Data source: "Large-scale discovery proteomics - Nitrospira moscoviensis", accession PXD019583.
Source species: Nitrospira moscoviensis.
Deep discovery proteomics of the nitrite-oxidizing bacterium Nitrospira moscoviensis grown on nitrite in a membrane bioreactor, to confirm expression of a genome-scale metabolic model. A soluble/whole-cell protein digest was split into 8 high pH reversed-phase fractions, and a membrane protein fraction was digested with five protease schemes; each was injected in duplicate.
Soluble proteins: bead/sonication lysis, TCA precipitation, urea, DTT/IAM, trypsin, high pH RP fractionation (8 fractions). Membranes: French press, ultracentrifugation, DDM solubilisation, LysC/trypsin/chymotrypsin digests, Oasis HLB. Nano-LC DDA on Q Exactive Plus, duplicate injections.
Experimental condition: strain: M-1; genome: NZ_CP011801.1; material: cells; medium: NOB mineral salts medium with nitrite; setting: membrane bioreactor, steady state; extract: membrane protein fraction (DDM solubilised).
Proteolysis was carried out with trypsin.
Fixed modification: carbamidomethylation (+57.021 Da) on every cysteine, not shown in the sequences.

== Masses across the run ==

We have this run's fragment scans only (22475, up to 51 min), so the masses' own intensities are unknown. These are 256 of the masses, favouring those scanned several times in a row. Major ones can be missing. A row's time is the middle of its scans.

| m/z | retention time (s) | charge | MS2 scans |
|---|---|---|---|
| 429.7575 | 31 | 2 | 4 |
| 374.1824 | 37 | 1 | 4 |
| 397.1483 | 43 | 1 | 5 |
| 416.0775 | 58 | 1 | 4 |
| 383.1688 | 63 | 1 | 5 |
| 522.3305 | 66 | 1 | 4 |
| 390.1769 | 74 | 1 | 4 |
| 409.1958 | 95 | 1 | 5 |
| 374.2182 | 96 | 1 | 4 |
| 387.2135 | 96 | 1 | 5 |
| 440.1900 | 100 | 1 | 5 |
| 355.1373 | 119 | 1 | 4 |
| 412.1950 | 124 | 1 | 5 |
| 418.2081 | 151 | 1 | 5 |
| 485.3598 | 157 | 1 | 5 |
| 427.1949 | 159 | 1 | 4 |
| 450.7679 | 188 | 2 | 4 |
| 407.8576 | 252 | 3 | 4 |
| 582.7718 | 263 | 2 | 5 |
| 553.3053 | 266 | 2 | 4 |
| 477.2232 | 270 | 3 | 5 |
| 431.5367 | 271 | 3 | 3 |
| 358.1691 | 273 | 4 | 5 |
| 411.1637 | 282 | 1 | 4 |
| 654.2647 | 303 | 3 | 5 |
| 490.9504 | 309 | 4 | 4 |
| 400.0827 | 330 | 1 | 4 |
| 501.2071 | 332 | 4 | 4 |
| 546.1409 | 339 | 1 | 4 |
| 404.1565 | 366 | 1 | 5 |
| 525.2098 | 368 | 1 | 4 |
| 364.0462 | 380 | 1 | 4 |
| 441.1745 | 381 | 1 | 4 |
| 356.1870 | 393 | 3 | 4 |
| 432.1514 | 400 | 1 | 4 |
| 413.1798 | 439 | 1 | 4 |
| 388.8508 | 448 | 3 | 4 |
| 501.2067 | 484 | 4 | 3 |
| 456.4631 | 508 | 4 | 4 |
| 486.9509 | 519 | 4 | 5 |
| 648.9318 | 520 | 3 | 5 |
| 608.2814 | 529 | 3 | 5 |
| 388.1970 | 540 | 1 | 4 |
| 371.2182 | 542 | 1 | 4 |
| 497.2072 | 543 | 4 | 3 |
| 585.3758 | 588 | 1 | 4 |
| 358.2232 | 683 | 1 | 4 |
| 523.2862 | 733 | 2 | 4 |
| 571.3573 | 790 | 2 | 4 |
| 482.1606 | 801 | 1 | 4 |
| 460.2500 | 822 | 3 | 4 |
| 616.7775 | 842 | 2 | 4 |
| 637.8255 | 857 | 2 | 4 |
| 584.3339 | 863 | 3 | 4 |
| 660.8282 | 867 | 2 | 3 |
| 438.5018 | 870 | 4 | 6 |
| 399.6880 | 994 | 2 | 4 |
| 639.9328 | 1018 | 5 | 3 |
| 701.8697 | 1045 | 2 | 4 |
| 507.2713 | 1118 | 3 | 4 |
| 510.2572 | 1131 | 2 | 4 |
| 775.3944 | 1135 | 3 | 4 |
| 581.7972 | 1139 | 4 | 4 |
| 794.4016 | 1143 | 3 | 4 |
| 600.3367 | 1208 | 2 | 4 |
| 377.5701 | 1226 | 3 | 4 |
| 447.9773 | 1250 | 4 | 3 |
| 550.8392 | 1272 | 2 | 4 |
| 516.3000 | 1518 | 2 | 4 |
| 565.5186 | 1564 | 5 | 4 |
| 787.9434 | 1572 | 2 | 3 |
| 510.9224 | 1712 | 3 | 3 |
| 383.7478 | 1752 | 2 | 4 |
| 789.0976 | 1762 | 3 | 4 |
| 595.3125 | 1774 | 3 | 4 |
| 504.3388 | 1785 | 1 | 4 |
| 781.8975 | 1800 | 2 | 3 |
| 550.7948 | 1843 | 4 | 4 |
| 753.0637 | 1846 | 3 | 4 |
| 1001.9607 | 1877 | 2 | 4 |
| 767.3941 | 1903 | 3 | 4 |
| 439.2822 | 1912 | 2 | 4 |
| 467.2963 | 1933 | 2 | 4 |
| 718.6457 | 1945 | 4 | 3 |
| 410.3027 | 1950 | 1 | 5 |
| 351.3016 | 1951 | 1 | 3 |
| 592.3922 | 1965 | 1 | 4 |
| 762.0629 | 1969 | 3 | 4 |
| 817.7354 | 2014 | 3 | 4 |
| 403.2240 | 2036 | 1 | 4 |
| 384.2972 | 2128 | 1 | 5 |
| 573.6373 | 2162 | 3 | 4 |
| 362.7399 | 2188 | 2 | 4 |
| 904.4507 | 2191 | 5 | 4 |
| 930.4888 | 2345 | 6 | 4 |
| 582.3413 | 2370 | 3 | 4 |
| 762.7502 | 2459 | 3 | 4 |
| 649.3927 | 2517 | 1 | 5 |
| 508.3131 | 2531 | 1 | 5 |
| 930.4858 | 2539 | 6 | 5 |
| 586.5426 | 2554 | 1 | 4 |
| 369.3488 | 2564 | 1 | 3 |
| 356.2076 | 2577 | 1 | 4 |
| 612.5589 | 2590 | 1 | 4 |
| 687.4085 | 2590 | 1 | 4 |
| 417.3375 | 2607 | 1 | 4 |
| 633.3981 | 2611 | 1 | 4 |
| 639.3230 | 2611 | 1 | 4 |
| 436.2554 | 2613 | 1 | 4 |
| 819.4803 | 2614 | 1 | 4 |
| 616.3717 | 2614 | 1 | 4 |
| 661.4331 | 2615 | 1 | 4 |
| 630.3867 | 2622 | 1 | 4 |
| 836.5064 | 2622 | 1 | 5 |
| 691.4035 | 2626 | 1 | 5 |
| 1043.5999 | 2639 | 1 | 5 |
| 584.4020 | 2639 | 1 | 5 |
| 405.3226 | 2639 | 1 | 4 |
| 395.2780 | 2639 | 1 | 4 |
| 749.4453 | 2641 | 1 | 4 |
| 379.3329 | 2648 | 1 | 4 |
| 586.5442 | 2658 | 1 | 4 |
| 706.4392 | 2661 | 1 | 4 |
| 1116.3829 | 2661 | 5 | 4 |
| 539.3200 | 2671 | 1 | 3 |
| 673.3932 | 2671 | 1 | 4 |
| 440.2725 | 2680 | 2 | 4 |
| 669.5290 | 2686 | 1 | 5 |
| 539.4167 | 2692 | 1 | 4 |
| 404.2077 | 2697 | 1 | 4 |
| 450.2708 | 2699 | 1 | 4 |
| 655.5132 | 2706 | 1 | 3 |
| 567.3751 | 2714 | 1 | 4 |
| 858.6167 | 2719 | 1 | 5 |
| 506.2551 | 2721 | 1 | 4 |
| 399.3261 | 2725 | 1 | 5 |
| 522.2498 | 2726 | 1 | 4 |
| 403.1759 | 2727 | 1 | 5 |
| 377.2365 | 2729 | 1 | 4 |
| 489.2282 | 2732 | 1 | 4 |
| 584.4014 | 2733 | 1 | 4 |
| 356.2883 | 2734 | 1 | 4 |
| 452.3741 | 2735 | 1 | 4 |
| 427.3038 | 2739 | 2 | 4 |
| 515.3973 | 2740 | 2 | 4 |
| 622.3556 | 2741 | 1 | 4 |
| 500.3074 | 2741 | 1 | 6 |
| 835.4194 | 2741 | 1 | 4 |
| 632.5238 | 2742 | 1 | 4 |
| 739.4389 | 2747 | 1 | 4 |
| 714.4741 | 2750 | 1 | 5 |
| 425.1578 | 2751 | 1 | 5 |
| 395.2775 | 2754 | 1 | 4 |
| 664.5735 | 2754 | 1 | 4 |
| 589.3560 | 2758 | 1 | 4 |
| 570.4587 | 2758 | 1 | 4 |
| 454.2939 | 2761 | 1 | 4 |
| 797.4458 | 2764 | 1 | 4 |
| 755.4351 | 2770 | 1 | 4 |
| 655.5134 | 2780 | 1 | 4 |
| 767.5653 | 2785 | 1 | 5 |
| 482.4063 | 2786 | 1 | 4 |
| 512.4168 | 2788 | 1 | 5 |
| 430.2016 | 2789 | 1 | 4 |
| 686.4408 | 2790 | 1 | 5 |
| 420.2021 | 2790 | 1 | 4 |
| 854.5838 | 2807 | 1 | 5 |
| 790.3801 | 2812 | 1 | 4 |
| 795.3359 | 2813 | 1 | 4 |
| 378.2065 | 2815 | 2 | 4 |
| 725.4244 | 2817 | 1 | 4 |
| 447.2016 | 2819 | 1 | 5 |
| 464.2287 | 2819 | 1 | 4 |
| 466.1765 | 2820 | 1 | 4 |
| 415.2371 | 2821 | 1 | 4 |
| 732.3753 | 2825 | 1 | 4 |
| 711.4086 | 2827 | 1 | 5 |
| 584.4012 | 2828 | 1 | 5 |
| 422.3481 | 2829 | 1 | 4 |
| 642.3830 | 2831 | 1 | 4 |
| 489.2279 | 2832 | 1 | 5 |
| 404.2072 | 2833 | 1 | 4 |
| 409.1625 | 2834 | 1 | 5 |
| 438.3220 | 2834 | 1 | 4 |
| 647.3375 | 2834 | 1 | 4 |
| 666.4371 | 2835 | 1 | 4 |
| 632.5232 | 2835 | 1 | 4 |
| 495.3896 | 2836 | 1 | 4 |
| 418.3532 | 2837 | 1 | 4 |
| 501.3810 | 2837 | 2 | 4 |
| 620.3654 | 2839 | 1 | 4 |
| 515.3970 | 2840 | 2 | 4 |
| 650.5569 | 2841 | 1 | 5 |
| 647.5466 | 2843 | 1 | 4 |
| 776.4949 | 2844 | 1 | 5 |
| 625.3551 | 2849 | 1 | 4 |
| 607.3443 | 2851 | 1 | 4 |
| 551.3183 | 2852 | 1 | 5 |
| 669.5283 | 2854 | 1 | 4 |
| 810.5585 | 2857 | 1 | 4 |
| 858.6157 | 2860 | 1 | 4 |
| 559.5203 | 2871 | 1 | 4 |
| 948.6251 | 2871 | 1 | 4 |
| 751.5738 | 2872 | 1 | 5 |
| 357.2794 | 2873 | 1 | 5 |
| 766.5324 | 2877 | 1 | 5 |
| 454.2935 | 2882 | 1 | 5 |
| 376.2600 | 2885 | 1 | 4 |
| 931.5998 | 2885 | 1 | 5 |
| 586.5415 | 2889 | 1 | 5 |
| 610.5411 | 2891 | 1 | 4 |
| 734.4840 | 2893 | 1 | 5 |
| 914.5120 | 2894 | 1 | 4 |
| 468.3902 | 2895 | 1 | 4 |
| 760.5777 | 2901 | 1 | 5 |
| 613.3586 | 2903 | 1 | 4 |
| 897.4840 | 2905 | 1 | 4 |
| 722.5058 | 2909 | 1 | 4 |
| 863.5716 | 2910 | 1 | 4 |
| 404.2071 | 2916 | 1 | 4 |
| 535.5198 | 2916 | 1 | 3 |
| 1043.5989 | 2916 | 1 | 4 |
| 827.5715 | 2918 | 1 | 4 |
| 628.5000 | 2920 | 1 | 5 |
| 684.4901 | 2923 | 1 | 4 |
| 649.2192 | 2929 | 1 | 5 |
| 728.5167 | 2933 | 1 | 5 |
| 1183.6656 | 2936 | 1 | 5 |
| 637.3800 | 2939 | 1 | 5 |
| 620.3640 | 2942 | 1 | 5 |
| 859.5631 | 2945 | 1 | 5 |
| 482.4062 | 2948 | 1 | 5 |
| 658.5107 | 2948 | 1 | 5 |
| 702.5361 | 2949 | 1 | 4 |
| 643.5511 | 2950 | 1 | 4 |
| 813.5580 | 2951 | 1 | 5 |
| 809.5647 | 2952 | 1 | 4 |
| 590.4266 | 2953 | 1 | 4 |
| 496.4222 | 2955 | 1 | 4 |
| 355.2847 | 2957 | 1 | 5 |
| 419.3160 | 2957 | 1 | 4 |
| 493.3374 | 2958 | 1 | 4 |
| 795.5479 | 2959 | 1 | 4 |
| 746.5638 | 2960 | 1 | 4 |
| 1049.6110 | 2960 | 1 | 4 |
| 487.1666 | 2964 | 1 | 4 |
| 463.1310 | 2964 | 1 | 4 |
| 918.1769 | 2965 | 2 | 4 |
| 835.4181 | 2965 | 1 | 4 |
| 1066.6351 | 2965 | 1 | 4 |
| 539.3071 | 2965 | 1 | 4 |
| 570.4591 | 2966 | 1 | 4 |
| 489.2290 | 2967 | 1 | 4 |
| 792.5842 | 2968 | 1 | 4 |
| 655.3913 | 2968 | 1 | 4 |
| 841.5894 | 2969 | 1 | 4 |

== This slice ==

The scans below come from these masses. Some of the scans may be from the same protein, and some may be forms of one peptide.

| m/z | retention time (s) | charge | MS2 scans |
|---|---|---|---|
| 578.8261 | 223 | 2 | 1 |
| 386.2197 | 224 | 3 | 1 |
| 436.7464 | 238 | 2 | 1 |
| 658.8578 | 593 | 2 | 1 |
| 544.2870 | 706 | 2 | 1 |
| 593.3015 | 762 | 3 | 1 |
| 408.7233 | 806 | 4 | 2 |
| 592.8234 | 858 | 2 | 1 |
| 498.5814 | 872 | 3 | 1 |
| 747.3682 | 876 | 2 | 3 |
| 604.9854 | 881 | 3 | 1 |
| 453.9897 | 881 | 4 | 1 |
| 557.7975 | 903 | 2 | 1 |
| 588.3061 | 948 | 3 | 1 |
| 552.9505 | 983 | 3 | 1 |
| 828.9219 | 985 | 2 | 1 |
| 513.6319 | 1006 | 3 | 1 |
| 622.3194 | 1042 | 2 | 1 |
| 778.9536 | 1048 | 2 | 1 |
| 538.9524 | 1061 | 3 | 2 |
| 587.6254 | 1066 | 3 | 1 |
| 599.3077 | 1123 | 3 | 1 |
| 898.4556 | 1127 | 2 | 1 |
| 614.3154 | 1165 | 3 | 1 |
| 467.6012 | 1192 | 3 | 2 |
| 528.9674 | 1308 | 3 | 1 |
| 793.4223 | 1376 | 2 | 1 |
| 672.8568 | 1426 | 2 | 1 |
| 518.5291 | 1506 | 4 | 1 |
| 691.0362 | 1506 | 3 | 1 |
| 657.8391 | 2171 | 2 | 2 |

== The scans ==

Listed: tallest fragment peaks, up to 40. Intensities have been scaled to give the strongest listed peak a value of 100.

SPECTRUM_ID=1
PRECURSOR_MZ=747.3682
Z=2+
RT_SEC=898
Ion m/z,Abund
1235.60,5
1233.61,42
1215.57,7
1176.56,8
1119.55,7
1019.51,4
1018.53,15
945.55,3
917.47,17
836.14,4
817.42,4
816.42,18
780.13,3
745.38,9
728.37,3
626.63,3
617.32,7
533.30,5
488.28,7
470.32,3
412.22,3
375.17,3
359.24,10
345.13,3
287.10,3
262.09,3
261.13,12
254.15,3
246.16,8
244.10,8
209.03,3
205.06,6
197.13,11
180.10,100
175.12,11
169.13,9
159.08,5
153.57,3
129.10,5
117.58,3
Proposed peptide: LM[Oxidation]GGTTTAQEEIAR
Confidence: 99%
Source protein: OmpA-like domain-containing protein (NITMOv2_2507, A0A0K2GD97)
Matched peaks: 159.08 = int(GT); 175.12 = y1; 197.13 = b2-CH4SO; 205.06 = int(M[Oxidation]G); 246.16 = y2; 254.15 = b3-CH4SO; 261.13 = b2; 262.09 = int(M[Oxidation]GG); 359.24 = y3; 375.17 = b4; 412.22 = b5-CH4SO; 488.28 = y4; 617.32 = y5; 728.37 = y6-NH3; 745.38 = y6; 816.42 = y7; 917.47 = y8; 1018.53 = y9; 1233.61 = y12

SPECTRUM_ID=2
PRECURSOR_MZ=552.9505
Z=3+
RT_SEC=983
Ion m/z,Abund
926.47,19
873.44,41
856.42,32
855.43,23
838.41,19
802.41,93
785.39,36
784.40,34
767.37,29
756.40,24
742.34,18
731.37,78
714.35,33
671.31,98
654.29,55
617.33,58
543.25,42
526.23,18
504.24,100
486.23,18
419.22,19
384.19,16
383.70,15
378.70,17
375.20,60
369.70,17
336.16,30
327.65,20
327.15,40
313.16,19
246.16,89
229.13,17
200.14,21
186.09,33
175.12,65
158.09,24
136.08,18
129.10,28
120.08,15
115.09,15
Proposed peptide: QEREQLAANLEEAR
Confidence: 99%
Source protein: OmpA-like domain-containing protein (NITMOv2_2507, A0A0K2GD97)
Matched peaks: 158.09 = y1-NH3; 175.12 = y1; 186.09 = int(AN); 229.13 = y2-NH3; 246.16 = y2; 327.15 = b5-H2O^2; 327.65 = b5-NH3^2; 336.16 = b5^2; 375.20 = y3; 383.70 = b6-H2O^2; 384.19 = b6-NH3^2; 419.22 = b7-H2O^2; 486.23 = y4-H2O; 504.24 = y4; 526.23 = b4-NH3; 543.25 = b4; 617.33 = y5; 654.29 = b5-NH3; 671.31 = b5; 714.35 = y6-NH3; 731.37 = y6; 756.40 = a6; 767.37 = b6-NH3; 784.40 = b6; 785.39 = y7-NH3; 802.41 = y7; 838.41 = b7-NH3; 855.43 = b7; 856.42 = y8-NH3; 873.44 = y8; 926.47 = b8

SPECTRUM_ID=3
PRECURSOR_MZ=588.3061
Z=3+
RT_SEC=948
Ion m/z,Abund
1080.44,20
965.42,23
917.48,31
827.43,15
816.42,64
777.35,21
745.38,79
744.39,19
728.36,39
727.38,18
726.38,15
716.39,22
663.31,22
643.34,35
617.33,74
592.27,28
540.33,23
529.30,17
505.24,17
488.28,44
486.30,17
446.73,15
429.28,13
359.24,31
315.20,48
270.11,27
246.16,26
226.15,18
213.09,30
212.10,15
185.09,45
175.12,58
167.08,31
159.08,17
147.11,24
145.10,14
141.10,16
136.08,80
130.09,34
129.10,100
Proposed peptide: QRLMGGTTTAQEEIAR as its M+1 isotope
Confidence: 99%
Source protein: OmpA-like domain-containing protein (NITMOv2_2507, A0A0K2GD97)
Matched peaks: 159.08 = int(GT); 175.12 = y1; 246.16 = y2; 359.24 = y3; 488.28 = y4; 529.30 = b4; 617.33 = y5; 643.34 = b6; 716.39 = a7; 726.38 = b7-H2O; 727.38 = y6-H2O; 728.36 = y6-NH3; 744.39 = b7; 745.38 = y6; 816.42 = y7; 827.43 = b8-H2O; 917.48 = y8

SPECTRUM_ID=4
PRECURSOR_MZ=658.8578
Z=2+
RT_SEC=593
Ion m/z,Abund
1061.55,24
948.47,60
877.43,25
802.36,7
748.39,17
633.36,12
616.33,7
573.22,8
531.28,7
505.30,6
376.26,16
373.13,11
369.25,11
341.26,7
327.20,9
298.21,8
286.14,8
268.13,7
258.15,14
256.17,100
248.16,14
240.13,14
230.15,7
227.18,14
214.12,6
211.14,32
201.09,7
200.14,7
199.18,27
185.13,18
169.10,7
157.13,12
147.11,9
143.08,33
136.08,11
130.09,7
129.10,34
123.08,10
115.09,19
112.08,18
Proposed peptide: AALLAEDQEKTK
Confidence: 99%
Source protein: OmpA-like domain-containing protein (NITMOv2_2507, A0A0K2GD97)
Matched peaks: 115.09 = a2; 129.10 = y1-H2O; 130.09 = y1-NH3; 143.08 = b2; 147.11 = y1; 157.13 = int(AL-CO); 185.13 = int(AL); 199.18 = int(LL-CO); 201.09 = int(AE); 227.18 = int(LL); 230.15 = y2-H2O; 240.13 = int(EK-H2O); 248.16 = y2; 256.17 = b3; 258.15 = int(EK); 298.21 = int(ALL); 341.26 = a4; 369.25 = b4; 373.13 = int(EDQ); 376.26 = y3; 505.30 = y4; 531.28 = y9^2; 616.33 = y5-NH3; 633.36 = y5; 748.39 = y6; 877.43 = y7; 948.47 = y8; 1061.55 = y9

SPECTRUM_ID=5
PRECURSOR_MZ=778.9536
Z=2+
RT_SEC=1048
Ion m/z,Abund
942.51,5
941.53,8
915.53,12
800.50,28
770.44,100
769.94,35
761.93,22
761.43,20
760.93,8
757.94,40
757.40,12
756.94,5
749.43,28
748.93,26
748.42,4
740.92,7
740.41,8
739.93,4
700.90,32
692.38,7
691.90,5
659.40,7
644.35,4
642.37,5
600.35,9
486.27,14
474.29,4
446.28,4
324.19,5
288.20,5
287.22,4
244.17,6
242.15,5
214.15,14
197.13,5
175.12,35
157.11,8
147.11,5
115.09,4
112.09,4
Proposed peptide: RLSERDQLIGTLR
Confidence: 90%
Source protein: OmpA-like domain-containing protein (NITMOv2_2507, A0A0K2GD97)
Matched peaks: 112.09 = imm(R-NH3); 157.11 = y1-H2O; 175.12 = y1; 214.15 = int(QL-CO); 242.15 = int(QL); 288.20 = y2; 446.28 = y4; 486.27 = b4; 642.37 = b5; 644.35 = y11^2; 691.90 = b12^2; 692.38 = y12-NH3^2; 700.90 = y12^2; 757.40 = b6; 769.94 = p-H2O^2; 770.44 = p-NH3^2; 800.50 = y7; 915.53 = y8

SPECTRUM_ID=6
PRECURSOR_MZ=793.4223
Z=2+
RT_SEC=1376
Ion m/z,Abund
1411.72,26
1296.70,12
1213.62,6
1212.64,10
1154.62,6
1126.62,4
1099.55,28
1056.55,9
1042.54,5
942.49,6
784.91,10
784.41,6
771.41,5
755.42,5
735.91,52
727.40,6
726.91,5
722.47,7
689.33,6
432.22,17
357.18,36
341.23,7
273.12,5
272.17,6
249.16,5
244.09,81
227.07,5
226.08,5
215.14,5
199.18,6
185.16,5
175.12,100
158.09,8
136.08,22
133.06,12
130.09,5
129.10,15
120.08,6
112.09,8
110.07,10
Proposed peptide: DQLIGTLRQEAADR
Confidence: 99%
Source protein: OmpA-like domain-containing protein (NITMOv2_2507, A0A0K2GD97)
Matched peaks: 112.09 = imm(R-NH3); 158.09 = y1-NH3; 175.12 = y1; 215.14 = int(TL); 226.08 = b2-H2O; 227.07 = b2-NH3; 244.09 = b2; 273.12 = y2-NH3; 357.18 = b3; 432.22 = y4; 689.33 = y6; 726.91 = y13-H2O^2; 727.40 = y13-NH3^2; 735.91 = y13^2; 784.41 = p-H2O^2; 784.91 = p-NH3^2; 1099.55 = y10-NH3; 1126.62 = a10; 1154.62 = b10; 1212.64 = y11-NH3; 1296.70 = b12; 1411.72 = b13

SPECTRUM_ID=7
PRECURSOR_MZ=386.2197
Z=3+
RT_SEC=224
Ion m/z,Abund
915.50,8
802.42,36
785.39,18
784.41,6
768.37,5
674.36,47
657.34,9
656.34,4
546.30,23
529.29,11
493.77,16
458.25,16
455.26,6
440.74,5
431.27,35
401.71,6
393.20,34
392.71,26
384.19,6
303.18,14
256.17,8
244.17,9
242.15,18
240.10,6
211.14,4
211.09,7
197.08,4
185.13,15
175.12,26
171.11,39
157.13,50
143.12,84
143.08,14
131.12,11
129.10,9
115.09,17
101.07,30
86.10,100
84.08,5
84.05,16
Proposed peptide: VAALQQDKQR
Confidence: 99%
Source protein: OmpA-like domain-containing protein (NITMOv2_2507, A0A0K2GD97)
Matched peaks: 84.05 = imm(Q-NH3); 84.08 = imm(K-NH3); 86.10 = imm(L/I); 101.07 = imm(Q); 115.09 = int(AA-CO); 143.08 = int(AA); 143.12 = a2; 157.13 = int(AL-CO); 171.11 = b2; 175.12 = y1; 185.13 = int(AL); 242.15 = b3; 256.17 = int(AAL); 303.18 = y2; 392.71 = y6-H2O^2; 393.20 = y6-NH3^2; 401.71 = y6^2; 431.27 = y3; 458.25 = y7^2; 493.77 = y8^2; 529.29 = y9^2; 546.30 = y4; 656.34 = y5-H2O; 657.34 = y5-NH3; 674.36 = y5; 784.41 = y6-H2O; 785.39 = y6-NH3; 802.42 = y6; 915.50 = y7

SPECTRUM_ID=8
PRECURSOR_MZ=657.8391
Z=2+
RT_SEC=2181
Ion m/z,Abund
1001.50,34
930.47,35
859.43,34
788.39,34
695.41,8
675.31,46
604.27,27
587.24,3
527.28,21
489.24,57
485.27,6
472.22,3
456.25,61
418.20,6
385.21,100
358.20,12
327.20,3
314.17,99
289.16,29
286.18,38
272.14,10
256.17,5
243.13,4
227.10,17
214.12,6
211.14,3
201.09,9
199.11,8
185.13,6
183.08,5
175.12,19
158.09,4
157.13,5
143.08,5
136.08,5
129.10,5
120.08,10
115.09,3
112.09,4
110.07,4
Proposed peptide: [Formyl]-TAIAAALADAENR
Confidence: 90%
Source protein: OmpA-like domain-containing protein (NITMOv2_2507, A0A0K2GD97)
Matched peaks: 112.09 = imm(R-NH3); 115.09 = int(AA-CO); 143.08 = int(AA); 157.13 = int(AI-CO); 158.09 = y1-NH3; 175.12 = y1; 183.08 = b2-H2O; 185.13 = int(AI); 201.09 = b2; 214.12 = int(AAA); 256.17 = int(AIA); 272.14 = y2-NH3; 286.18 = a3; 289.16 = y2; 314.17 = b3; 327.20 = int(AIAA); 385.21 = b4; 418.20 = y3; 456.25 = b5; 472.22 = y4-NH3; 489.24 = y4; 527.28 = b6; 587.24 = y5-NH3; 604.27 = y5; 675.31 = y6; 788.39 = y7; 859.43 = y8; 930.47 = y9; 1001.50 = y10

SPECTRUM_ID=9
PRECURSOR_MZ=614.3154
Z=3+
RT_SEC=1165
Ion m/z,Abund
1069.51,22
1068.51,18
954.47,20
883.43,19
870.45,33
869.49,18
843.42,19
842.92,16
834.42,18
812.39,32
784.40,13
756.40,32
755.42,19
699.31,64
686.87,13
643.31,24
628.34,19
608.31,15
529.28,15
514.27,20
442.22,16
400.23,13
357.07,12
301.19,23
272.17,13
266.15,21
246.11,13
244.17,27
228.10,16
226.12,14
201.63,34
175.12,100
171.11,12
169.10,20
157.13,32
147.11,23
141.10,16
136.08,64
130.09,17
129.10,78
Proposed peptide: [Formyl]-QEREQLAANLEEARR
Confidence: 80%
Source protein: OmpA-like domain-containing protein (NITMOv2_2507, A0A0K2GD97), if the peptide is right
Matched peaks: 175.12 = y1; 201.63 = y3^2; 266.15 = y4^2; 442.22 = b7^2; 514.27 = y4-NH3; 608.31 = p-H2O^3; 643.31 = y5-NH3; 699.31 = b5; 755.42 = y6-H2O; 756.40 = y6-NH3; 784.40 = a6; 812.39 = b6; 870.45 = y7-NH3; 883.43 = b7; 954.47 = b8; 1068.51 = b9; 1069.51 = b9+i

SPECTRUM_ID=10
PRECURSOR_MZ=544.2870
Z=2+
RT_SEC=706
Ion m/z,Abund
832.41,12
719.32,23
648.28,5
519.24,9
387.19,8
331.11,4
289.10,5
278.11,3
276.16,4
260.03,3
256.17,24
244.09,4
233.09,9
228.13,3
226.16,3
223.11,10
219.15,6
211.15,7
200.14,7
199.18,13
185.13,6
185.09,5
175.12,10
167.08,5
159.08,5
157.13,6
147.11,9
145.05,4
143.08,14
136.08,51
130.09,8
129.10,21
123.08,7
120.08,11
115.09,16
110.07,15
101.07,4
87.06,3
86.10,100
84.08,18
Compared with scan 4, the neutral mass is about 229.14 Da lighter. Shared peaks include that scan's b2, b3 and y1. Shifted by that mass: scan 4's y4 to 276.16 (y2 here), y6 to 519.24 (y4 here), y7 to 648.28 (y5 here), y8 to 719.32 (y6 here), y9 to 832.41 (y7 here).
Proposed peptide: AALLAEDQEK
Confidence: 99%
Source protein: OmpA-like domain-containing protein (NITMOv2_2507, A0A0K2GD97)
Matched peaks: 84.08 = imm(K-NH3); 86.10 = imm(L/I); 101.07 = imm(Q); 115.09 = a2; 129.10 = y1-H2O; 130.09 = y1-NH3; 143.08 = b2; 147.11 = y1; 157.13 = int(AL-CO); 185.13 = int(AL); 244.09 = int(DQ); 256.17 = b3; 276.16 = y2; 387.19 = y3-NH3; 519.24 = y4; 648.28 = y5; 719.32 = y6; 832.41 = y7

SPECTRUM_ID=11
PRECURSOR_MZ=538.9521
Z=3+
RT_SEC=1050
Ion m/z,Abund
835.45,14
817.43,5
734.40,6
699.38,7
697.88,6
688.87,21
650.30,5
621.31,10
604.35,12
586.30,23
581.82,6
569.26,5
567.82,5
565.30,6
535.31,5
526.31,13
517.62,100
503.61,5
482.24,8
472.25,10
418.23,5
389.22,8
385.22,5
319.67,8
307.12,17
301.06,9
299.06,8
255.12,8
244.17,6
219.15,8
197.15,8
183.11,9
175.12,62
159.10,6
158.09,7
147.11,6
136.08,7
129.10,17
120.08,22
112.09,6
Proposed peptide: [Gln->pyro-Glu]-QVRDRLTINM[Oxidation]VDR
Confidence: 90%
Source protein: OmpA-like domain-containing protein (NITMOv2_2507, A0A0K2GD97)
Matched peaks: 112.09 = imm(R-NH3); 158.09 = y1-NH3; 175.12 = y1; 183.11 = a2; 319.67 = b5^2; 389.22 = y3; 418.23 = b7-NH3^2; 472.25 = y4-CH4SO; 482.24 = b4; 517.62 = p-CH4SO^3; 586.30 = y5-CH4SO; 621.31 = b5-NH3; 650.30 = y5; 699.38 = y6-CH4SO; 734.40 = b6-NH3; 835.45 = b7-NH3

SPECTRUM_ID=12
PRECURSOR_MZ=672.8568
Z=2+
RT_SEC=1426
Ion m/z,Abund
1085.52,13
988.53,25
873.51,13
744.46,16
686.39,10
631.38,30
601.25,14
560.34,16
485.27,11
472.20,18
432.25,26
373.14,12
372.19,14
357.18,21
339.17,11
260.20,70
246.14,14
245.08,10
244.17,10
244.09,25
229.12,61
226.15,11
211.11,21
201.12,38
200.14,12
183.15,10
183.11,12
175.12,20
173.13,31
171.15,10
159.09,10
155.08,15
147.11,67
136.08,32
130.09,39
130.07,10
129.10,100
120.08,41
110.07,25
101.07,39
Proposed peptide: [Formyl]-SLQDEIAKGDIK
Confidence: 85%
Source protein: OmpA-like domain-containing protein (NITMOv2_2507, A0A0K2GD97)
Matched peaks: 101.07 = imm(Q); 129.10 = y1-H2O; 130.09 = y1-NH3; 147.11 = y1; 200.14 = int(AK); 201.12 = a2; 211.11 = b2-H2O; 229.12 = b2; 244.09 = int(QD); 245.08 = int(DE); 260.20 = y2; 339.17 = b3-H2O; 357.18 = b3; 372.19 = int(AKGD); 373.14 = int(QDE); 432.25 = y4; 472.20 = b4; 560.34 = y5; 601.25 = b5; 631.38 = y6; 744.46 = y7; 873.51 = y8; 988.53 = y9; 1085.52 = b10

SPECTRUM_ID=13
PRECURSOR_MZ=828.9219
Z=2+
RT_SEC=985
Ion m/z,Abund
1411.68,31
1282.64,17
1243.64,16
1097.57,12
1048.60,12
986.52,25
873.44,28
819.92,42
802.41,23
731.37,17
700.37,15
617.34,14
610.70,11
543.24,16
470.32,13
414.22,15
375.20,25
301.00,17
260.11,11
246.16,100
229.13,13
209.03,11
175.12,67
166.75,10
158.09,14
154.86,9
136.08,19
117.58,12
The same neutral mass as scan 2, at another charge and at about the same time. Shared peaks include that scan's b4, y1, y2, y3, y5, y6, y7 and y8.
Proposed peptide: QEREQLAANLEEAR
Confidence: 99%
Source protein: OmpA-like domain-containing protein (NITMOv2_2507, A0A0K2GD97)
Matched peaks: 158.09 = y1-NH3; 175.12 = y1; 229.13 = y2-NH3; 246.16 = y2; 375.20 = y3; 414.22 = b3; 543.24 = b4; 617.34 = y5; 700.37 = y12^2; 731.37 = y6; 802.41 = y7; 819.92 = p-H2O^2; 873.44 = y8; 986.52 = y9; 1097.57 = y10-NH3; 1243.64 = y11; 1282.64 = b11; 1411.68 = b12

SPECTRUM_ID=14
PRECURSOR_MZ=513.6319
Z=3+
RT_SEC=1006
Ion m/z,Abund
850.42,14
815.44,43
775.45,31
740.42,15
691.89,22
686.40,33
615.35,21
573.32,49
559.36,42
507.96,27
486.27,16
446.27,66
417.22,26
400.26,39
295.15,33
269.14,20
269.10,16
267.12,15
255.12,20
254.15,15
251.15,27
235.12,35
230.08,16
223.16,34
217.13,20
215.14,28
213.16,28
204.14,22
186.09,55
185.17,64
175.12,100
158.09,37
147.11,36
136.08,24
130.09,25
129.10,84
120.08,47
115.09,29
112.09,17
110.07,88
Proposed peptide: RLSERD[Dehydrated]QLIGTLR
Confidence: 35%
Source protein: OmpA-like domain-containing protein (NITMOv2_2507, A0A0K2GD97), if the peptide is right
Matched peaks: 112.09 = imm(R-NH3); 158.09 = y1-NH3; 175.12 = y1; 446.27 = y4; 486.27 = b4; 507.96 = p-NH3^3; 559.36 = y5; 691.89 = y12^2; 850.42 = b7-NH3

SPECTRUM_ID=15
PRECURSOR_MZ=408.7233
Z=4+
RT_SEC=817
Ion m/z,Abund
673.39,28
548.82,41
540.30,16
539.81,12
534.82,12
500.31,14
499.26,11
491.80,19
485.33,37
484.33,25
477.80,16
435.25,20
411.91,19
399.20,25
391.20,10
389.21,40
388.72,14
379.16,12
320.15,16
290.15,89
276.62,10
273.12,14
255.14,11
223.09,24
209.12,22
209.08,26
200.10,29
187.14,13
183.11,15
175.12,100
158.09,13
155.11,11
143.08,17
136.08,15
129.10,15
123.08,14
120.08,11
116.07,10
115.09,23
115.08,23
Relative to scan 11, the neutral mass is about 17.03 Da heavier. The peaks in common include that scan's y1 and y3. Moved by the same mass: that scan's b4 to 499.26.
Proposed peptide: QVRDRLTINM[Oxidation]VDR
Confidence: 99%
Source protein: OmpA-like domain-containing protein (NITMOv2_2507, A0A0K2GD97)
Matched peaks: 158.09 = y1-NH3; 175.12 = y1; 273.12 = y2-NH3; 290.15 = y2; 389.21 = y3; 435.25 = b7^2; 484.33 = int(RLTI); 491.80 = b8^2; 499.26 = b4; 539.81 = b9-H2O^2; 540.30 = b9-NH3^2; 548.82 = b9^2

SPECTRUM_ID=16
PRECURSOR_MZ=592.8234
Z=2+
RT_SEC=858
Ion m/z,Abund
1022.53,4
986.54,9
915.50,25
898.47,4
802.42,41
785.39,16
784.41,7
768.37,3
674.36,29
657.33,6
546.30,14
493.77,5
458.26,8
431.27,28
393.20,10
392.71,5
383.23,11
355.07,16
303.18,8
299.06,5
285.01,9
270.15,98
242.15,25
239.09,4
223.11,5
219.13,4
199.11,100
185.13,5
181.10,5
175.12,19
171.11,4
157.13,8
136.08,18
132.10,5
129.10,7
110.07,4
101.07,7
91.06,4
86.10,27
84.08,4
Relative to scan 7, this peptide measures about 27.99 Da heavier. Recurring here: scan 7's y2, y3, y4, y5, y6, y7, y7^2 and y8^2. Moved by the same mass: that scan's b2 to 199.11, b3 to 270.15.
Proposed peptide: [Formyl]-VAALQQDKQR
Confidence: 85%
Source protein: OmpA-like domain-containing protein (NITMOv2_2507, A0A0K2GD97)
Matched peaks: 84.08 = imm(K-NH3); 86.10 = imm(L/I); 101.07 = imm(Q); 157.13 = int(AL-CO); 171.11 = a2; 175.12 = y1; 181.10 = b2-H2O; 185.13 = int(AL); 199.11 = b2; 242.15 = a3; 270.15 = b3; 303.18 = y2; 383.23 = b4; 392.71 = y6-H2O^2; 393.20 = y6-NH3^2; 431.27 = y3; 458.26 = y7^2; 493.77 = y8^2; 546.30 = y4; 657.33 = y5-NH3; 674.36 = y5; 784.41 = y6-H2O; 785.39 = y6-NH3; 802.42 = y6; 898.47 = y7-NH3; 915.50 = y7; 986.54 = y8

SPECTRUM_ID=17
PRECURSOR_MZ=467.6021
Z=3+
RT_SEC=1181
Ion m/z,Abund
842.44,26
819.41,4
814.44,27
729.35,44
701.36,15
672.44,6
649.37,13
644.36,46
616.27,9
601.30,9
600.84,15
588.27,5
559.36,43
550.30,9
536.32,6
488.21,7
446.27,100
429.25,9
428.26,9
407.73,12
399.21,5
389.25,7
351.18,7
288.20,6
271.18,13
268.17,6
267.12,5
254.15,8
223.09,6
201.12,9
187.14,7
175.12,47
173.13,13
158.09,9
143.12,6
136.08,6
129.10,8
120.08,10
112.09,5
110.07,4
Relative to scan 5, this peptide measures about 156.11 Da lighter. The peaks in common include that scan's y1, y2, y4 and y11^2. Shifted by that mass: scan 5's b6 to 601.30 (b5 here).
Proposed peptide: LSERDQLIGTLR
Confidence: 99%
Source protein: OmpA-like domain-containing protein (NITMOv2_2507, A0A0K2GD97)
Matched peaks: 112.09 = imm(R-NH3); 158.09 = y1-NH3; 173.13 = a2; 175.12 = y1; 201.12 = b2; 271.18 = y2-NH3; 288.20 = y2; 389.25 = y3; 428.26 = y4-H2O; 429.25 = y4-NH3; 446.27 = y4; 488.21 = int(SERD); 536.32 = y9^2; 559.36 = y5; 600.84 = y10^2; 601.30 = b5; 644.36 = y11^2; 672.44 = y6; 701.36 = a6; 729.35 = b6; 814.44 = a7; 842.44 = b7

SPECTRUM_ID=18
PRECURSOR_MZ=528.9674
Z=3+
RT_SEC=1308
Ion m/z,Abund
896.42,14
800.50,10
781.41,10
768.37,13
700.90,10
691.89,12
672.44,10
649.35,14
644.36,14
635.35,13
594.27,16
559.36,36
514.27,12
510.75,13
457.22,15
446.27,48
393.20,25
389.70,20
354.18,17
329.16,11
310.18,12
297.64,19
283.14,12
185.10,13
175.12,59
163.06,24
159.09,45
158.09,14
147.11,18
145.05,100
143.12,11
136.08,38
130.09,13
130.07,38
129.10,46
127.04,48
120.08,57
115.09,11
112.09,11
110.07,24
Compared with scan 5, the neutral mass is about 27.99 Da heavier. Recurring here: scan 5's y1, y4, y7, y11^2 and y12^2. Shifted by that mass: scan 5's b4 to 514.27.
Proposed peptide: [Formyl]-RLSERDQLIGTLR
Confidence: 90%
Source protein: OmpA-like domain-containing protein (NITMOv2_2507, A0A0K2GD97)
Matched peaks: 112.09 = imm(R-NH3); 158.09 = y1-NH3; 175.12 = y1; 185.10 = b1; 393.20 = b6^2; 446.27 = y4; 514.27 = b4; 559.36 = y5; 635.35 = y11-H2O^2; 644.36 = y11^2; 649.35 = b11^2; 672.44 = y6; 691.89 = y12-H2O^2; 700.90 = y12^2; 768.37 = b6-NH3; 800.50 = y7; 896.42 = b7-NH3

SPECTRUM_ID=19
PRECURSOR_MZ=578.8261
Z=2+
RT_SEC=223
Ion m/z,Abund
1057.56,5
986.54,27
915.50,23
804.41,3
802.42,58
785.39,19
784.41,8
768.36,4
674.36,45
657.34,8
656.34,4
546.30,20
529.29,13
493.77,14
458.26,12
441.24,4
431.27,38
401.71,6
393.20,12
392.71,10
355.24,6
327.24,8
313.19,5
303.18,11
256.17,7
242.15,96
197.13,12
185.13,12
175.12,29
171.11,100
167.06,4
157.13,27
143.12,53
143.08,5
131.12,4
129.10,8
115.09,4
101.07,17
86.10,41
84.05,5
The same neutral mass as scan 7, in a different charge state and at about the same time. The peaks in common include that scan's y4, y5, y6, y6^2, y7, y7^2, y8^2 and y9^2.
Proposed peptide: VAALQQDKQR
Confidence: 99%
Source protein: OmpA-like domain-containing protein (NITMOv2_2507, A0A0K2GD97)
Matched peaks: 84.05 = imm(Q-NH3); 86.10 = imm(L/I); 101.07 = imm(Q); 115.09 = int(AA-CO); 143.08 = int(AA); 143.12 = a2; 157.13 = int(AL-CO); 171.11 = b2; 175.12 = y1; 185.13 = int(AL); 242.15 = b3; 256.17 = int(AAL); 303.18 = y2; 313.19 = int(ALQ); 327.24 = a4; 355.24 = b4; 392.71 = y6-H2O^2; 393.20 = y6-NH3^2; 401.71 = y6^2; 431.27 = y3; 458.26 = y7^2; 493.77 = y8^2; 529.29 = y9^2; 546.30 = y4; 656.34 = y5-H2O; 657.34 = y5-NH3; 674.36 = y5; 784.41 = y6-H2O; 785.39 = y6-NH3; 802.42 = y6; 915.50 = y7; 986.54 = y8

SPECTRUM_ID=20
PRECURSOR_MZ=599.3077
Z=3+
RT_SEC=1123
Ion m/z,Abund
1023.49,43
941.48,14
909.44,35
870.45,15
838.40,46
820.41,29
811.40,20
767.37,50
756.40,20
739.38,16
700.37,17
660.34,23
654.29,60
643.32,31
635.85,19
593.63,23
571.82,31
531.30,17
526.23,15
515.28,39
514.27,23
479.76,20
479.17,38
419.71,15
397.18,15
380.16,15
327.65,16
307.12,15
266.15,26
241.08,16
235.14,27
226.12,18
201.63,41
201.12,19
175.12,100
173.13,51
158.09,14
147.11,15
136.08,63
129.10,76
Proposed peptide: [Gln->pyro-Glu]-QEREQLAANLEEARR
Confidence: 99%
Source protein: OmpA-like domain-containing protein (NITMOv2_2507, A0A0K2GD97)
Matched peaks: 158.09 = y1-NH3; 175.12 = y1; 201.63 = y3^2; 241.08 = b2; 266.15 = y4^2; 327.65 = b5^2; 380.16 = b3-NH3; 397.18 = b3; 419.71 = b7^2; 479.76 = y8^2; 514.27 = y4-NH3; 515.28 = y9^2; 526.23 = b4; 531.30 = y4; 571.82 = y10^2; 593.63 = p-NH3^3; 635.85 = y11^2; 643.32 = y5-NH3; 654.29 = b5; 660.34 = y5; 700.37 = y12^2; 739.38 = a6; 756.40 = y6-NH3; 767.37 = b6; 811.40 = b14^2; 838.40 = b7; 870.45 = y7-NH3; 909.44 = b8; 941.48 = y8-NH3; 1023.49 = b9

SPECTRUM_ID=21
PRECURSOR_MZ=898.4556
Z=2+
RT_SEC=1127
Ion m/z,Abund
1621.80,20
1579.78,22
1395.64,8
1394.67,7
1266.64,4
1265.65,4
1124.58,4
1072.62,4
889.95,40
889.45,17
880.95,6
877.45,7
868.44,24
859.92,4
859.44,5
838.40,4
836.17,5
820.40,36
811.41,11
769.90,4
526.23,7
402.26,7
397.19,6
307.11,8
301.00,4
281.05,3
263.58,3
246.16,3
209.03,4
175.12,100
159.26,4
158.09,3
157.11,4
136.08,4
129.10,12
Same neutral mass as scan 20, in a different charge state and at about the same time. Recurring here: scan 20's b3, b4, b7, b14^2 and y1.
Proposed peptide: [Gln->pyro-Glu]-QEREQLAANLEEARR
Confidence: 90%
Source protein: OmpA-like domain-containing protein (NITMOv2_2507, A0A0K2GD97)
Matched peaks: 157.11 = y1-H2O; 158.09 = y1-NH3; 175.12 = y1; 397.19 = b3; 402.26 = y3; 526.23 = b4; 769.90 = y13-NH3^2; 811.41 = b14^2; 820.40 = b7-H2O; 838.40 = b7; 889.45 = p-H2O^2; 889.95 = p-NH3^2; 1394.67 = b12; 1621.80 = b14

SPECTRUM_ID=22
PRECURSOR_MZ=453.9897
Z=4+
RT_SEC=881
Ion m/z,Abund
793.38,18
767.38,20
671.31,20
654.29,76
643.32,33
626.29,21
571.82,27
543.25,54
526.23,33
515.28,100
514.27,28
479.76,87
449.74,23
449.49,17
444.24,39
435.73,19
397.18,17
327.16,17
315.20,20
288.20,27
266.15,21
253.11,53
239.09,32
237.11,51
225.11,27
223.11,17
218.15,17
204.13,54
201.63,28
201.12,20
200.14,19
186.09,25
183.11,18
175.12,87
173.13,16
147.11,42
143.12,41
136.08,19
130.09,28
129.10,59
Against scan 20, the neutral mass is about 17.03 Da heavier. Shared peaks include scan 20's y1, y3^2, y4^2, y8^2, y9^2 and y10^2. Shifted by that mass: that scan's b4 to 543.25, b5 to 671.31.
Proposed peptide: QEREQLAANLEEARR
Confidence: 99%
Source protein: OmpA-like domain-containing protein (NITMOv2_2507, A0A0K2GD97)
Matched peaks: 175.12 = y1; 186.09 = int(AN); 201.63 = y3^2; 266.15 = y4^2; 327.16 = b5-H2O^2; 397.18 = b3-NH3; 435.73 = y7-NH3^2; 444.24 = y7^2; 449.49 = p-H2O^4; 449.74 = p-NH3^4; 479.76 = y8^2; 514.27 = y4-NH3; 515.28 = y9^2; 526.23 = b4-NH3; 543.25 = b4; 571.82 = y10^2; 643.32 = y5-NH3; 654.29 = b5-NH3; 671.31 = b5; 767.38 = b6-NH3

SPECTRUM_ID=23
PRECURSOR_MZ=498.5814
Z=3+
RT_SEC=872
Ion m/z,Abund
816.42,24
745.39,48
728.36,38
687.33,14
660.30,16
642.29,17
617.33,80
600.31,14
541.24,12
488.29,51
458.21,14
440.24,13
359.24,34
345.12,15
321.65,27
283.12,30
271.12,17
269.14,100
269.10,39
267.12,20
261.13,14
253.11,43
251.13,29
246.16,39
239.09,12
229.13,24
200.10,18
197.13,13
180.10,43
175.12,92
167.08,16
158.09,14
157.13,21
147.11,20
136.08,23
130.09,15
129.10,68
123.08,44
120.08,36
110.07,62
Same neutral mass as scan 1, at another charge and at about the same time. Recurring here: that scan's b2, y1, y2, y3, y4, y5, y6 and y7.
Proposed peptide: LM[Oxidation]GGTTTAQEEIAR
Confidence: 99%
Source protein: OmpA-like domain-containing protein (NITMOv2_2507, A0A0K2GD97)
Matched peaks: 158.09 = y1-NH3; 175.12 = y1; 197.13 = b2-CH4SO; 229.13 = y2-NH3; 246.16 = y2; 261.13 = b2; 359.24 = y3; 458.21 = b5-H2O; 488.29 = y4; 617.33 = y5; 660.30 = b7-H2O; 728.36 = y6-NH3; 745.39 = y6; 816.42 = y7

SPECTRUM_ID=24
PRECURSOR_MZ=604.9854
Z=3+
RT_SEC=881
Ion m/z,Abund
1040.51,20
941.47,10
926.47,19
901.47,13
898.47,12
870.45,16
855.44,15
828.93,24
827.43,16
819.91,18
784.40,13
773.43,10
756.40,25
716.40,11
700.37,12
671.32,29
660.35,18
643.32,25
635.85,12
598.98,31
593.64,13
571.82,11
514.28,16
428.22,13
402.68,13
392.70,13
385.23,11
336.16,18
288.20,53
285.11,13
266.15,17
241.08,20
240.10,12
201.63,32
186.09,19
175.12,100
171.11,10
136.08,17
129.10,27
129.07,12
Same neutral mass as scan 22, at another charge and at about the same time. Recurring here: that scan's b5, y1, y3^2, y4^2 and y10^2.
Proposed peptide: QEREQLAANLEEARR
Confidence: 99%
Source protein: OmpA-like domain-containing protein (NITMOv2_2507, A0A0K2GD97)
Matched peaks: 175.12 = y1; 186.09 = int(AN); 201.63 = y3^2; 240.10 = b2-H2O; 241.08 = b2-NH3; 266.15 = y4^2; 336.16 = b5^2; 385.23 = y3-NH3; 392.70 = b6^2; 428.22 = b7^2; 514.28 = y4-NH3; 571.82 = y10^2; 598.98 = p-H2O^3; 635.85 = y11^2; 643.32 = y5-NH3; 660.35 = y5; 671.32 = b5; 700.37 = y12^2; 756.40 = y6-NH3; 773.43 = y6; 784.40 = b6; 819.91 = b14^2; 855.44 = b7; 870.45 = y7-NH3; 898.47 = a8; 926.47 = b8; 941.47 = y8-NH3; 1040.51 = b9

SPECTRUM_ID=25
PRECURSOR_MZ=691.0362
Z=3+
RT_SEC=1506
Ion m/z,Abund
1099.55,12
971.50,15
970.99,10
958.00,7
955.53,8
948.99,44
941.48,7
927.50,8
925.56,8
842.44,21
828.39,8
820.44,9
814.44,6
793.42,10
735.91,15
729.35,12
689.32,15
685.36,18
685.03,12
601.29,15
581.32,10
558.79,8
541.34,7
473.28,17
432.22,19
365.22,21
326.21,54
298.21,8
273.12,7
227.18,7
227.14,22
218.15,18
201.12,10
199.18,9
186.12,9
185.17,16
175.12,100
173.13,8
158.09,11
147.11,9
Compared with scan 6, the neutral mass is about 485.26 Da heavier. Shared peaks include that scan's y1, y4, y6 and y13^2. Shifted by that mass: scan 6's b2 to 729.35 (b6 here), b3 to 842.44 (b7 here).
Proposed peptide: LSERDQLIGTLRQEAADR
Confidence: 99%
Source protein: OmpA-like domain-containing protein (NITMOv2_2507, A0A0K2GD97)
Matched peaks: 158.09 = y1-NH3; 173.13 = a2; 175.12 = y1; 199.18 = int(LI-CO); 201.12 = b2; 227.18 = int(LI); 273.12 = y2-NH3; 432.22 = y4; 558.79 = y10^2; 581.32 = y15^3; 601.29 = b5; 685.03 = p-H2O^3; 685.36 = p-NH3^3; 689.32 = y6; 729.35 = b6; 735.91 = y13^2; 793.42 = y14^2; 814.44 = a7; 820.44 = b14^2; 828.39 = y7-NH3; 842.44 = b7; 941.48 = y8-NH3; 948.99 = b17^2; 955.53 = b8; 970.99 = y17-NH3^2; 971.50 = y17-NH3^2+i; 1099.55 = y10-NH3

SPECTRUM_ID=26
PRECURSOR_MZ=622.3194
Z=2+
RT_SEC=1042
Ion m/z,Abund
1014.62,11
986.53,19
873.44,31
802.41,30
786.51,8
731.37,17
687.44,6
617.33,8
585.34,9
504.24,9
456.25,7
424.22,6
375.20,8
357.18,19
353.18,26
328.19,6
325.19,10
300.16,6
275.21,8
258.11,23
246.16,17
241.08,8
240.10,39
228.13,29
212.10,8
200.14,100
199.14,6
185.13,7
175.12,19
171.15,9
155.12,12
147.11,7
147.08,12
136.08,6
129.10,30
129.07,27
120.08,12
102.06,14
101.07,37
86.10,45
Compared with scan 13, the neutral mass is about 413.21 Da lighter. The peaks in common include scan 13's y1, y2, y3, y5, y6, y7, y8 and y9.
Proposed peptide: EQLAANLEEAR
Confidence: 99%
Source protein: OmpA-like domain-containing protein (NITMOv2_2507, A0A0K2GD97)
Matched peaks: 86.10 = imm(L/I); 101.07 = imm(Q); 102.06 = a1; 175.12 = y1; 185.13 = int(LA); 200.14 = int(NL-CO); 228.13 = int(NL); 240.10 = b2-H2O; 241.08 = b2-NH3; 246.16 = y2; 258.11 = b2; 353.18 = b3-H2O; 357.18 = int(NLE); 375.20 = y3; 424.22 = b4-H2O; 504.24 = y4; 617.33 = y5; 731.37 = y6; 802.41 = y7; 873.44 = y8; 986.53 = y9

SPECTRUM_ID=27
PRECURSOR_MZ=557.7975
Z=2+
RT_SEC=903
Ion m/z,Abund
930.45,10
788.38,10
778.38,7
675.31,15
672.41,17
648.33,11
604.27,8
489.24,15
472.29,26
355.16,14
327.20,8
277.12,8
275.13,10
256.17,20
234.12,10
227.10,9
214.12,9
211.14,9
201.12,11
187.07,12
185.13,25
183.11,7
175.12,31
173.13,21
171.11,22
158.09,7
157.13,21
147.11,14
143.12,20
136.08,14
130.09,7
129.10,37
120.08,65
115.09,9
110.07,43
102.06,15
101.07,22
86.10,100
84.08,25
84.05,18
Compared with scan 8, this peptide measures about 200.08 Da lighter. The peaks in common include scan 8's y1, y4, y5, y6, y7 and y9. Moved by the same mass: that scan's b4 to 185.13 (b2 here), b5 to 256.17 (b3 here), b6 to 327.20 (b4 here).
Proposed peptide: IAAALADAENR
Confidence: 99%
Source protein: OmpA-like domain-containing protein (NITMOv2_2507, A0A0K2GD97)
Matched peaks: 84.05 = imm(E-H2O); 86.10 = imm(L/I); 102.06 = imm(E); 157.13 = a2; 158.09 = y1-NH3; 175.12 = y1; 185.13 = b2; 214.12 = int(AAA); 256.17 = b3; 327.20 = b4; 489.24 = y4; 604.27 = y5; 675.31 = y6; 788.38 = y7; 930.45 = y9

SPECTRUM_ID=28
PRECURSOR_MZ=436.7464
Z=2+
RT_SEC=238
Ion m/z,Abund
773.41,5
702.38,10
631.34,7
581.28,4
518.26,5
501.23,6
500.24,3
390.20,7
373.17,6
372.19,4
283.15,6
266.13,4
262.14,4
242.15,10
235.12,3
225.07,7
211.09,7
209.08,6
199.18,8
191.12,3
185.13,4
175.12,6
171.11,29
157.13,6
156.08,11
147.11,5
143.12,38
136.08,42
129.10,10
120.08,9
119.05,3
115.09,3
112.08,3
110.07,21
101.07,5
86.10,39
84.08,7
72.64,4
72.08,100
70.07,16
Relative to scan 7, the neutral mass is about 284.16 Da lighter. Recurring here: that scan's b2 and b3. Moved by the same mass: scan 7's y3 to 147.11 (y1 here), y4 to 262.14 (y2 here), y5 to 390.20 (y3 here), y6 to 518.26 (y4 here), y7 to 631.34 (y5 here).
Proposed peptide: VAALQQDK
Confidence: 99%
Source protein: OmpA-like domain-containing protein (NITMOv2_2507, A0A0K2GD97)
Matched peaks: 72.08 = imm(V); 84.08 = imm(K-NH3); 86.10 = imm(L/I); 101.07 = imm(Q); 129.10 = y1-H2O; 143.12 = a2; 147.11 = y1; 157.13 = int(AL-CO); 171.11 = b2; 185.13 = int(AL); 242.15 = b3; 262.14 = y2; 372.19 = y3-H2O; 373.17 = y3-NH3; 390.20 = y3; 500.24 = y4-H2O; 501.23 = y4-NH3; 518.26 = y4; 631.34 = y5; 702.38 = y6; 773.41 = y7

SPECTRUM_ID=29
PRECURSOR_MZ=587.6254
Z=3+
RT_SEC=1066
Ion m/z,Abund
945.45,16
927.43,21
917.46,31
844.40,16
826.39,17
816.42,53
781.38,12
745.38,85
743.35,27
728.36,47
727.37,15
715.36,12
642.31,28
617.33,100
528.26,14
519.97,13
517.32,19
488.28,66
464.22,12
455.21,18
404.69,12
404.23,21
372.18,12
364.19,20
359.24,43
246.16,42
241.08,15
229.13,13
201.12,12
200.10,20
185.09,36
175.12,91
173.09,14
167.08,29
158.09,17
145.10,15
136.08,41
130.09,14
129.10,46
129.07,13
Compared with scan 23, this peptide measures about 267.13 Da heavier. The peaks in common include scan 23's y1, y2, y3, y4, y5, y6 and y7. Moved by the same mass: scan 23's b2 to 528.26 (b4 here).
Proposed peptide: [Gln->pyro-Glu]-QRLM[Oxidation]GGTTTAQEEIAR
Confidence: 99%
Source protein: OmpA-like domain-containing protein (NITMOv2_2507, A0A0K2GD97)
Matched peaks: 145.10 = int(TA-CO); 158.09 = y1-NH3; 173.09 = int(TA); 175.12 = y1; 200.10 = int(AQ); 229.13 = y2-NH3; 246.16 = y2; 359.24 = y3; 364.19 = y6-H2O^2; 372.18 = b7^2; 464.22 = b9-H2O^2; 488.28 = y4; 528.26 = b4; 617.33 = y5; 642.31 = b6; 715.36 = a7; 727.37 = y6-H2O; 728.36 = y6-NH3; 743.35 = b7; 745.38 = y6; 816.42 = y7; 826.39 = b8-H2O; 844.40 = b8; 917.46 = y8; 927.43 = b9-H2O; 945.45 = b9

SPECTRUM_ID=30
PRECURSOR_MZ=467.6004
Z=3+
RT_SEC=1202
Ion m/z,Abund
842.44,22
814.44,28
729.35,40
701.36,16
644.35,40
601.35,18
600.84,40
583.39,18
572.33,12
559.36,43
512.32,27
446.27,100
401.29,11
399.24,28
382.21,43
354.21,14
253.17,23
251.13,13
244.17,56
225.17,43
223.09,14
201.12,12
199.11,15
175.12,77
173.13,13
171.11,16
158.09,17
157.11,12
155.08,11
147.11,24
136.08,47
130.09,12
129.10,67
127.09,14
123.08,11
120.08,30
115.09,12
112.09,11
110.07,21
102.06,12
The same precursor as scan 17 and at about the same time. Shared peaks include scan 17's b2, b6, b7, y1, y4, y5, y10^2 and y11^2.
Proposed peptide: LSERDQLIGTLR
Confidence: 99%
Source protein: OmpA-like domain-containing protein (NITMOv2_2507, A0A0K2GD97)
Matched peaks: 102.06 = imm(E); 112.09 = imm(R-NH3); 157.11 = y1-H2O; 158.09 = y1-NH3; 173.13 = a2; 175.12 = y1; 201.12 = b2; 446.27 = y4; 559.36 = y5; 600.84 = y10^2; 644.35 = y11^2; 701.36 = a6; 729.35 = b6; 814.44 = a7; 842.44 = b7

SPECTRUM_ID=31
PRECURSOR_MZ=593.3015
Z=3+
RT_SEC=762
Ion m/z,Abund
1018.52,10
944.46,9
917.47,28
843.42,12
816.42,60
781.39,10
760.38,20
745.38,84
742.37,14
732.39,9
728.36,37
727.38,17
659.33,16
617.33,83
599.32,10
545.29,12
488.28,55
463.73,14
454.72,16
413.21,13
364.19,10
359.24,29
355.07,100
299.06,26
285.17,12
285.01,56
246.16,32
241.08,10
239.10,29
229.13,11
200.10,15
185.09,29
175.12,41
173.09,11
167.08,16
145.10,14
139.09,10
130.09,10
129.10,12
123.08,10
Relative to scan 29, the neutral mass is about 17.03 Da heavier. The peaks in common include scan 29's y1, y2, y3, y4, y5, y6, y7 and y8. Shifted by that mass: that scan's b4 to 545.29, b6 to 659.33, b7 to 760.38.
Proposed peptide: QRLM[Oxidation]GGTTTAQEEIAR
Confidence: 99%
Source protein: OmpA-like domain-containing protein (NITMOv2_2507, A0A0K2GD97)
Matched peaks: 145.10 = int(TA-CO); 173.09 = int(TA); 175.12 = y1; 200.10 = int(AQ); 229.13 = y2-NH3; 246.16 = y2; 285.17 = b2; 359.24 = y3; 364.19 = y6-H2O^2; 488.28 = y4; 545.29 = b4; 599.32 = y5-H2O; 617.33 = y5; 659.33 = b6; 727.38 = y6-H2O; 728.36 = y6-NH3; 732.39 = a7; 742.37 = b7-H2O; 745.38 = y6; 760.38 = b7; 816.42 = y7; 843.42 = b8-H2O; 917.47 = y8; 944.46 = b9-H2O; 1018.52 = y9

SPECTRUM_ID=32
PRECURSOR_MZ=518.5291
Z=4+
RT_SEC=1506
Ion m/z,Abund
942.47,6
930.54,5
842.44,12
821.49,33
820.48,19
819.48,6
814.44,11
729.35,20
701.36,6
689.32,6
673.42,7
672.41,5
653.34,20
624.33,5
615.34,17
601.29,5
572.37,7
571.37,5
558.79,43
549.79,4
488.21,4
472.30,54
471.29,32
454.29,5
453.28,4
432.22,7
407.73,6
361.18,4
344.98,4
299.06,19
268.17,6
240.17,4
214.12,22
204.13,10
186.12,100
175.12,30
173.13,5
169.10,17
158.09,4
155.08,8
Same neutral mass as scan 25, at another charge and at about the same time. Recurring here: scan 25's b5, b6, b7, y1, y4, y6 and y10^2.
Proposed peptide: LSERDQLIGTLRQEAADR
Confidence: 99%
Source protein: OmpA-like domain-containing protein (NITMOv2_2507, A0A0K2GD97)
Matched peaks: 158.09 = y1-NH3; 173.13 = a2; 175.12 = y1; 361.18 = y3; 432.22 = y4; 488.21 = int(SERD); 549.79 = y10-H2O^2; 558.79 = y10^2; 601.29 = b5; 615.34 = y11^2; 624.33 = y16^3; 653.34 = y17^3; 689.32 = y6; 701.36 = a6; 729.35 = b6; 814.44 = a7; 842.44 = b7

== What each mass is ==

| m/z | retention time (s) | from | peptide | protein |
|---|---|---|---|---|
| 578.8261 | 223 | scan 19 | VAALQQDKQR | OmpA-like domain-containing protein (A0A0K2GD97) |
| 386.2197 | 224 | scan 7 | VAALQQDKQR | OmpA-like domain-containing protein (A0A0K2GD97) |
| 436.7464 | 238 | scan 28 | VAALQQDK | OmpA-like domain-containing protein (A0A0K2GD97) |
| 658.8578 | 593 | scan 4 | AALLAEDQEKTK | OmpA-like domain-containing protein (A0A0K2GD97) |
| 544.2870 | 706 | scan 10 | AALLAEDQEK | OmpA-like domain-containing protein (A0A0K2GD97) |
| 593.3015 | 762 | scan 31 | QRLM[Oxidation]GGTTTAQEEIAR | OmpA-like domain-containing protein (A0A0K2GD97) |
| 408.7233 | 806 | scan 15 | QVRDRLTINM[Oxidation]VDR | OmpA-like domain-containing protein (A0A0K2GD97) |
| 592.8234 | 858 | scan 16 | [Formyl]-VAALQQDKQR | OmpA-like domain-containing protein (A0A0K2GD97) |
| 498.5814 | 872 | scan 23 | LM[Oxidation]GGTTTAQEEIAR | OmpA-like domain-containing protein (A0A0K2GD97) |
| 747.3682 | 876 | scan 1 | LM[Oxidation]GGTTTAQEEIAR | OmpA-like domain-containing protein (A0A0K2GD97) |
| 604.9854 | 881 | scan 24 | QEREQLAANLEEARR | OmpA-like domain-containing protein (A0A0K2GD97) |
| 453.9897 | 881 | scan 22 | QEREQLAANLEEARR | OmpA-like domain-containing protein (A0A0K2GD97) |
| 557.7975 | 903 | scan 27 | IAAALADAENR | OmpA-like domain-containing protein (A0A0K2GD97) |
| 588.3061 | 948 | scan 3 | QRLMGGTTTAQEEIAR as its M+1 isotope | OmpA-like domain-containing protein (A0A0K2GD97) |
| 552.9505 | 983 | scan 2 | QEREQLAANLEEAR | OmpA-like domain-containing protein (A0A0K2GD97) |
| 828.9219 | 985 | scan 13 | QEREQLAANLEEAR | OmpA-like domain-containing protein (A0A0K2GD97) |
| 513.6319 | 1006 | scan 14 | RLSERD[Dehydrated]QLIGTLR (only a guess) | OmpA-like domain-containing protein (A0A0K2GD97), if the peptide is right |
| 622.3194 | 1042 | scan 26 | EQLAANLEEAR | OmpA-like domain-containing protein (A0A0K2GD97) |
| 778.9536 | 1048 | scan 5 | RLSERDQLIGTLR | OmpA-like domain-containing protein (A0A0K2GD97) |
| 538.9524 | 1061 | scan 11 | [Gln->pyro-Glu]-QVRDRLTINM[Oxidation]VDR | OmpA-like domain-containing protein (A0A0K2GD97) |
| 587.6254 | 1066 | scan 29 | [Gln->pyro-Glu]-QRLM[Oxidation]GGTTTAQEEIAR | OmpA-like domain-containing protein (A0A0K2GD97) |
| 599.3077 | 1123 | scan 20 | [Gln->pyro-Glu]-QEREQLAANLEEARR | OmpA-like domain-containing protein (A0A0K2GD97) |
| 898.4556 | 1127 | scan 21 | [Gln->pyro-Glu]-QEREQLAANLEEARR | OmpA-like domain-containing protein (A0A0K2GD97) |
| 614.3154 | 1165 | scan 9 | [Formyl]-QEREQLAANLEEARR (uncertain) | OmpA-like domain-containing protein (A0A0K2GD97), if the peptide is right |
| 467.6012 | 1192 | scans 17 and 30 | LSERDQLIGTLR | OmpA-like domain-containing protein (A0A0K2GD97) |
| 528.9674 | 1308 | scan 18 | [Formyl]-RLSERDQLIGTLR | OmpA-like domain-containing protein (A0A0K2GD97) |
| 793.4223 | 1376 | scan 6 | DQLIGTLRQEAADR | OmpA-like domain-containing protein (A0A0K2GD97) |
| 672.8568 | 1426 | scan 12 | [Formyl]-SLQDEIAKGDIK | OmpA-like domain-containing protein (A0A0K2GD97) |
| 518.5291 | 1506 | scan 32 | LSERDQLIGTLRQEAADR | OmpA-like domain-containing protein (A0A0K2GD97) |
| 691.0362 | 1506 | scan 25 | LSERDQLIGTLRQEAADR | OmpA-like domain-containing protein (A0A0K2GD97) |
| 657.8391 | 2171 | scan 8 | [Formyl]-TAIAAALADAENR | OmpA-like domain-containing protein (A0A0K2GD97) |

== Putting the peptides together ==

- Scans 1, 2, 3, 4, 5, 6, 7, 8, 10, 11, 12, 13, 15, 16, 17, 18, 19, 20, 21, 22, 23, 24, 25, 26, 27, 28, 29, 30, 31 and 32: 17 peptides of OmpA-like domain-containing protein (NITMOv2_2507, A0A0K2GD97). These scans cover residues 167-179, 194-217, 238-256, 263-274, 313-327, 363-374 and 377-389 of its 513 residues. Scans 9 and 14 may belong here too.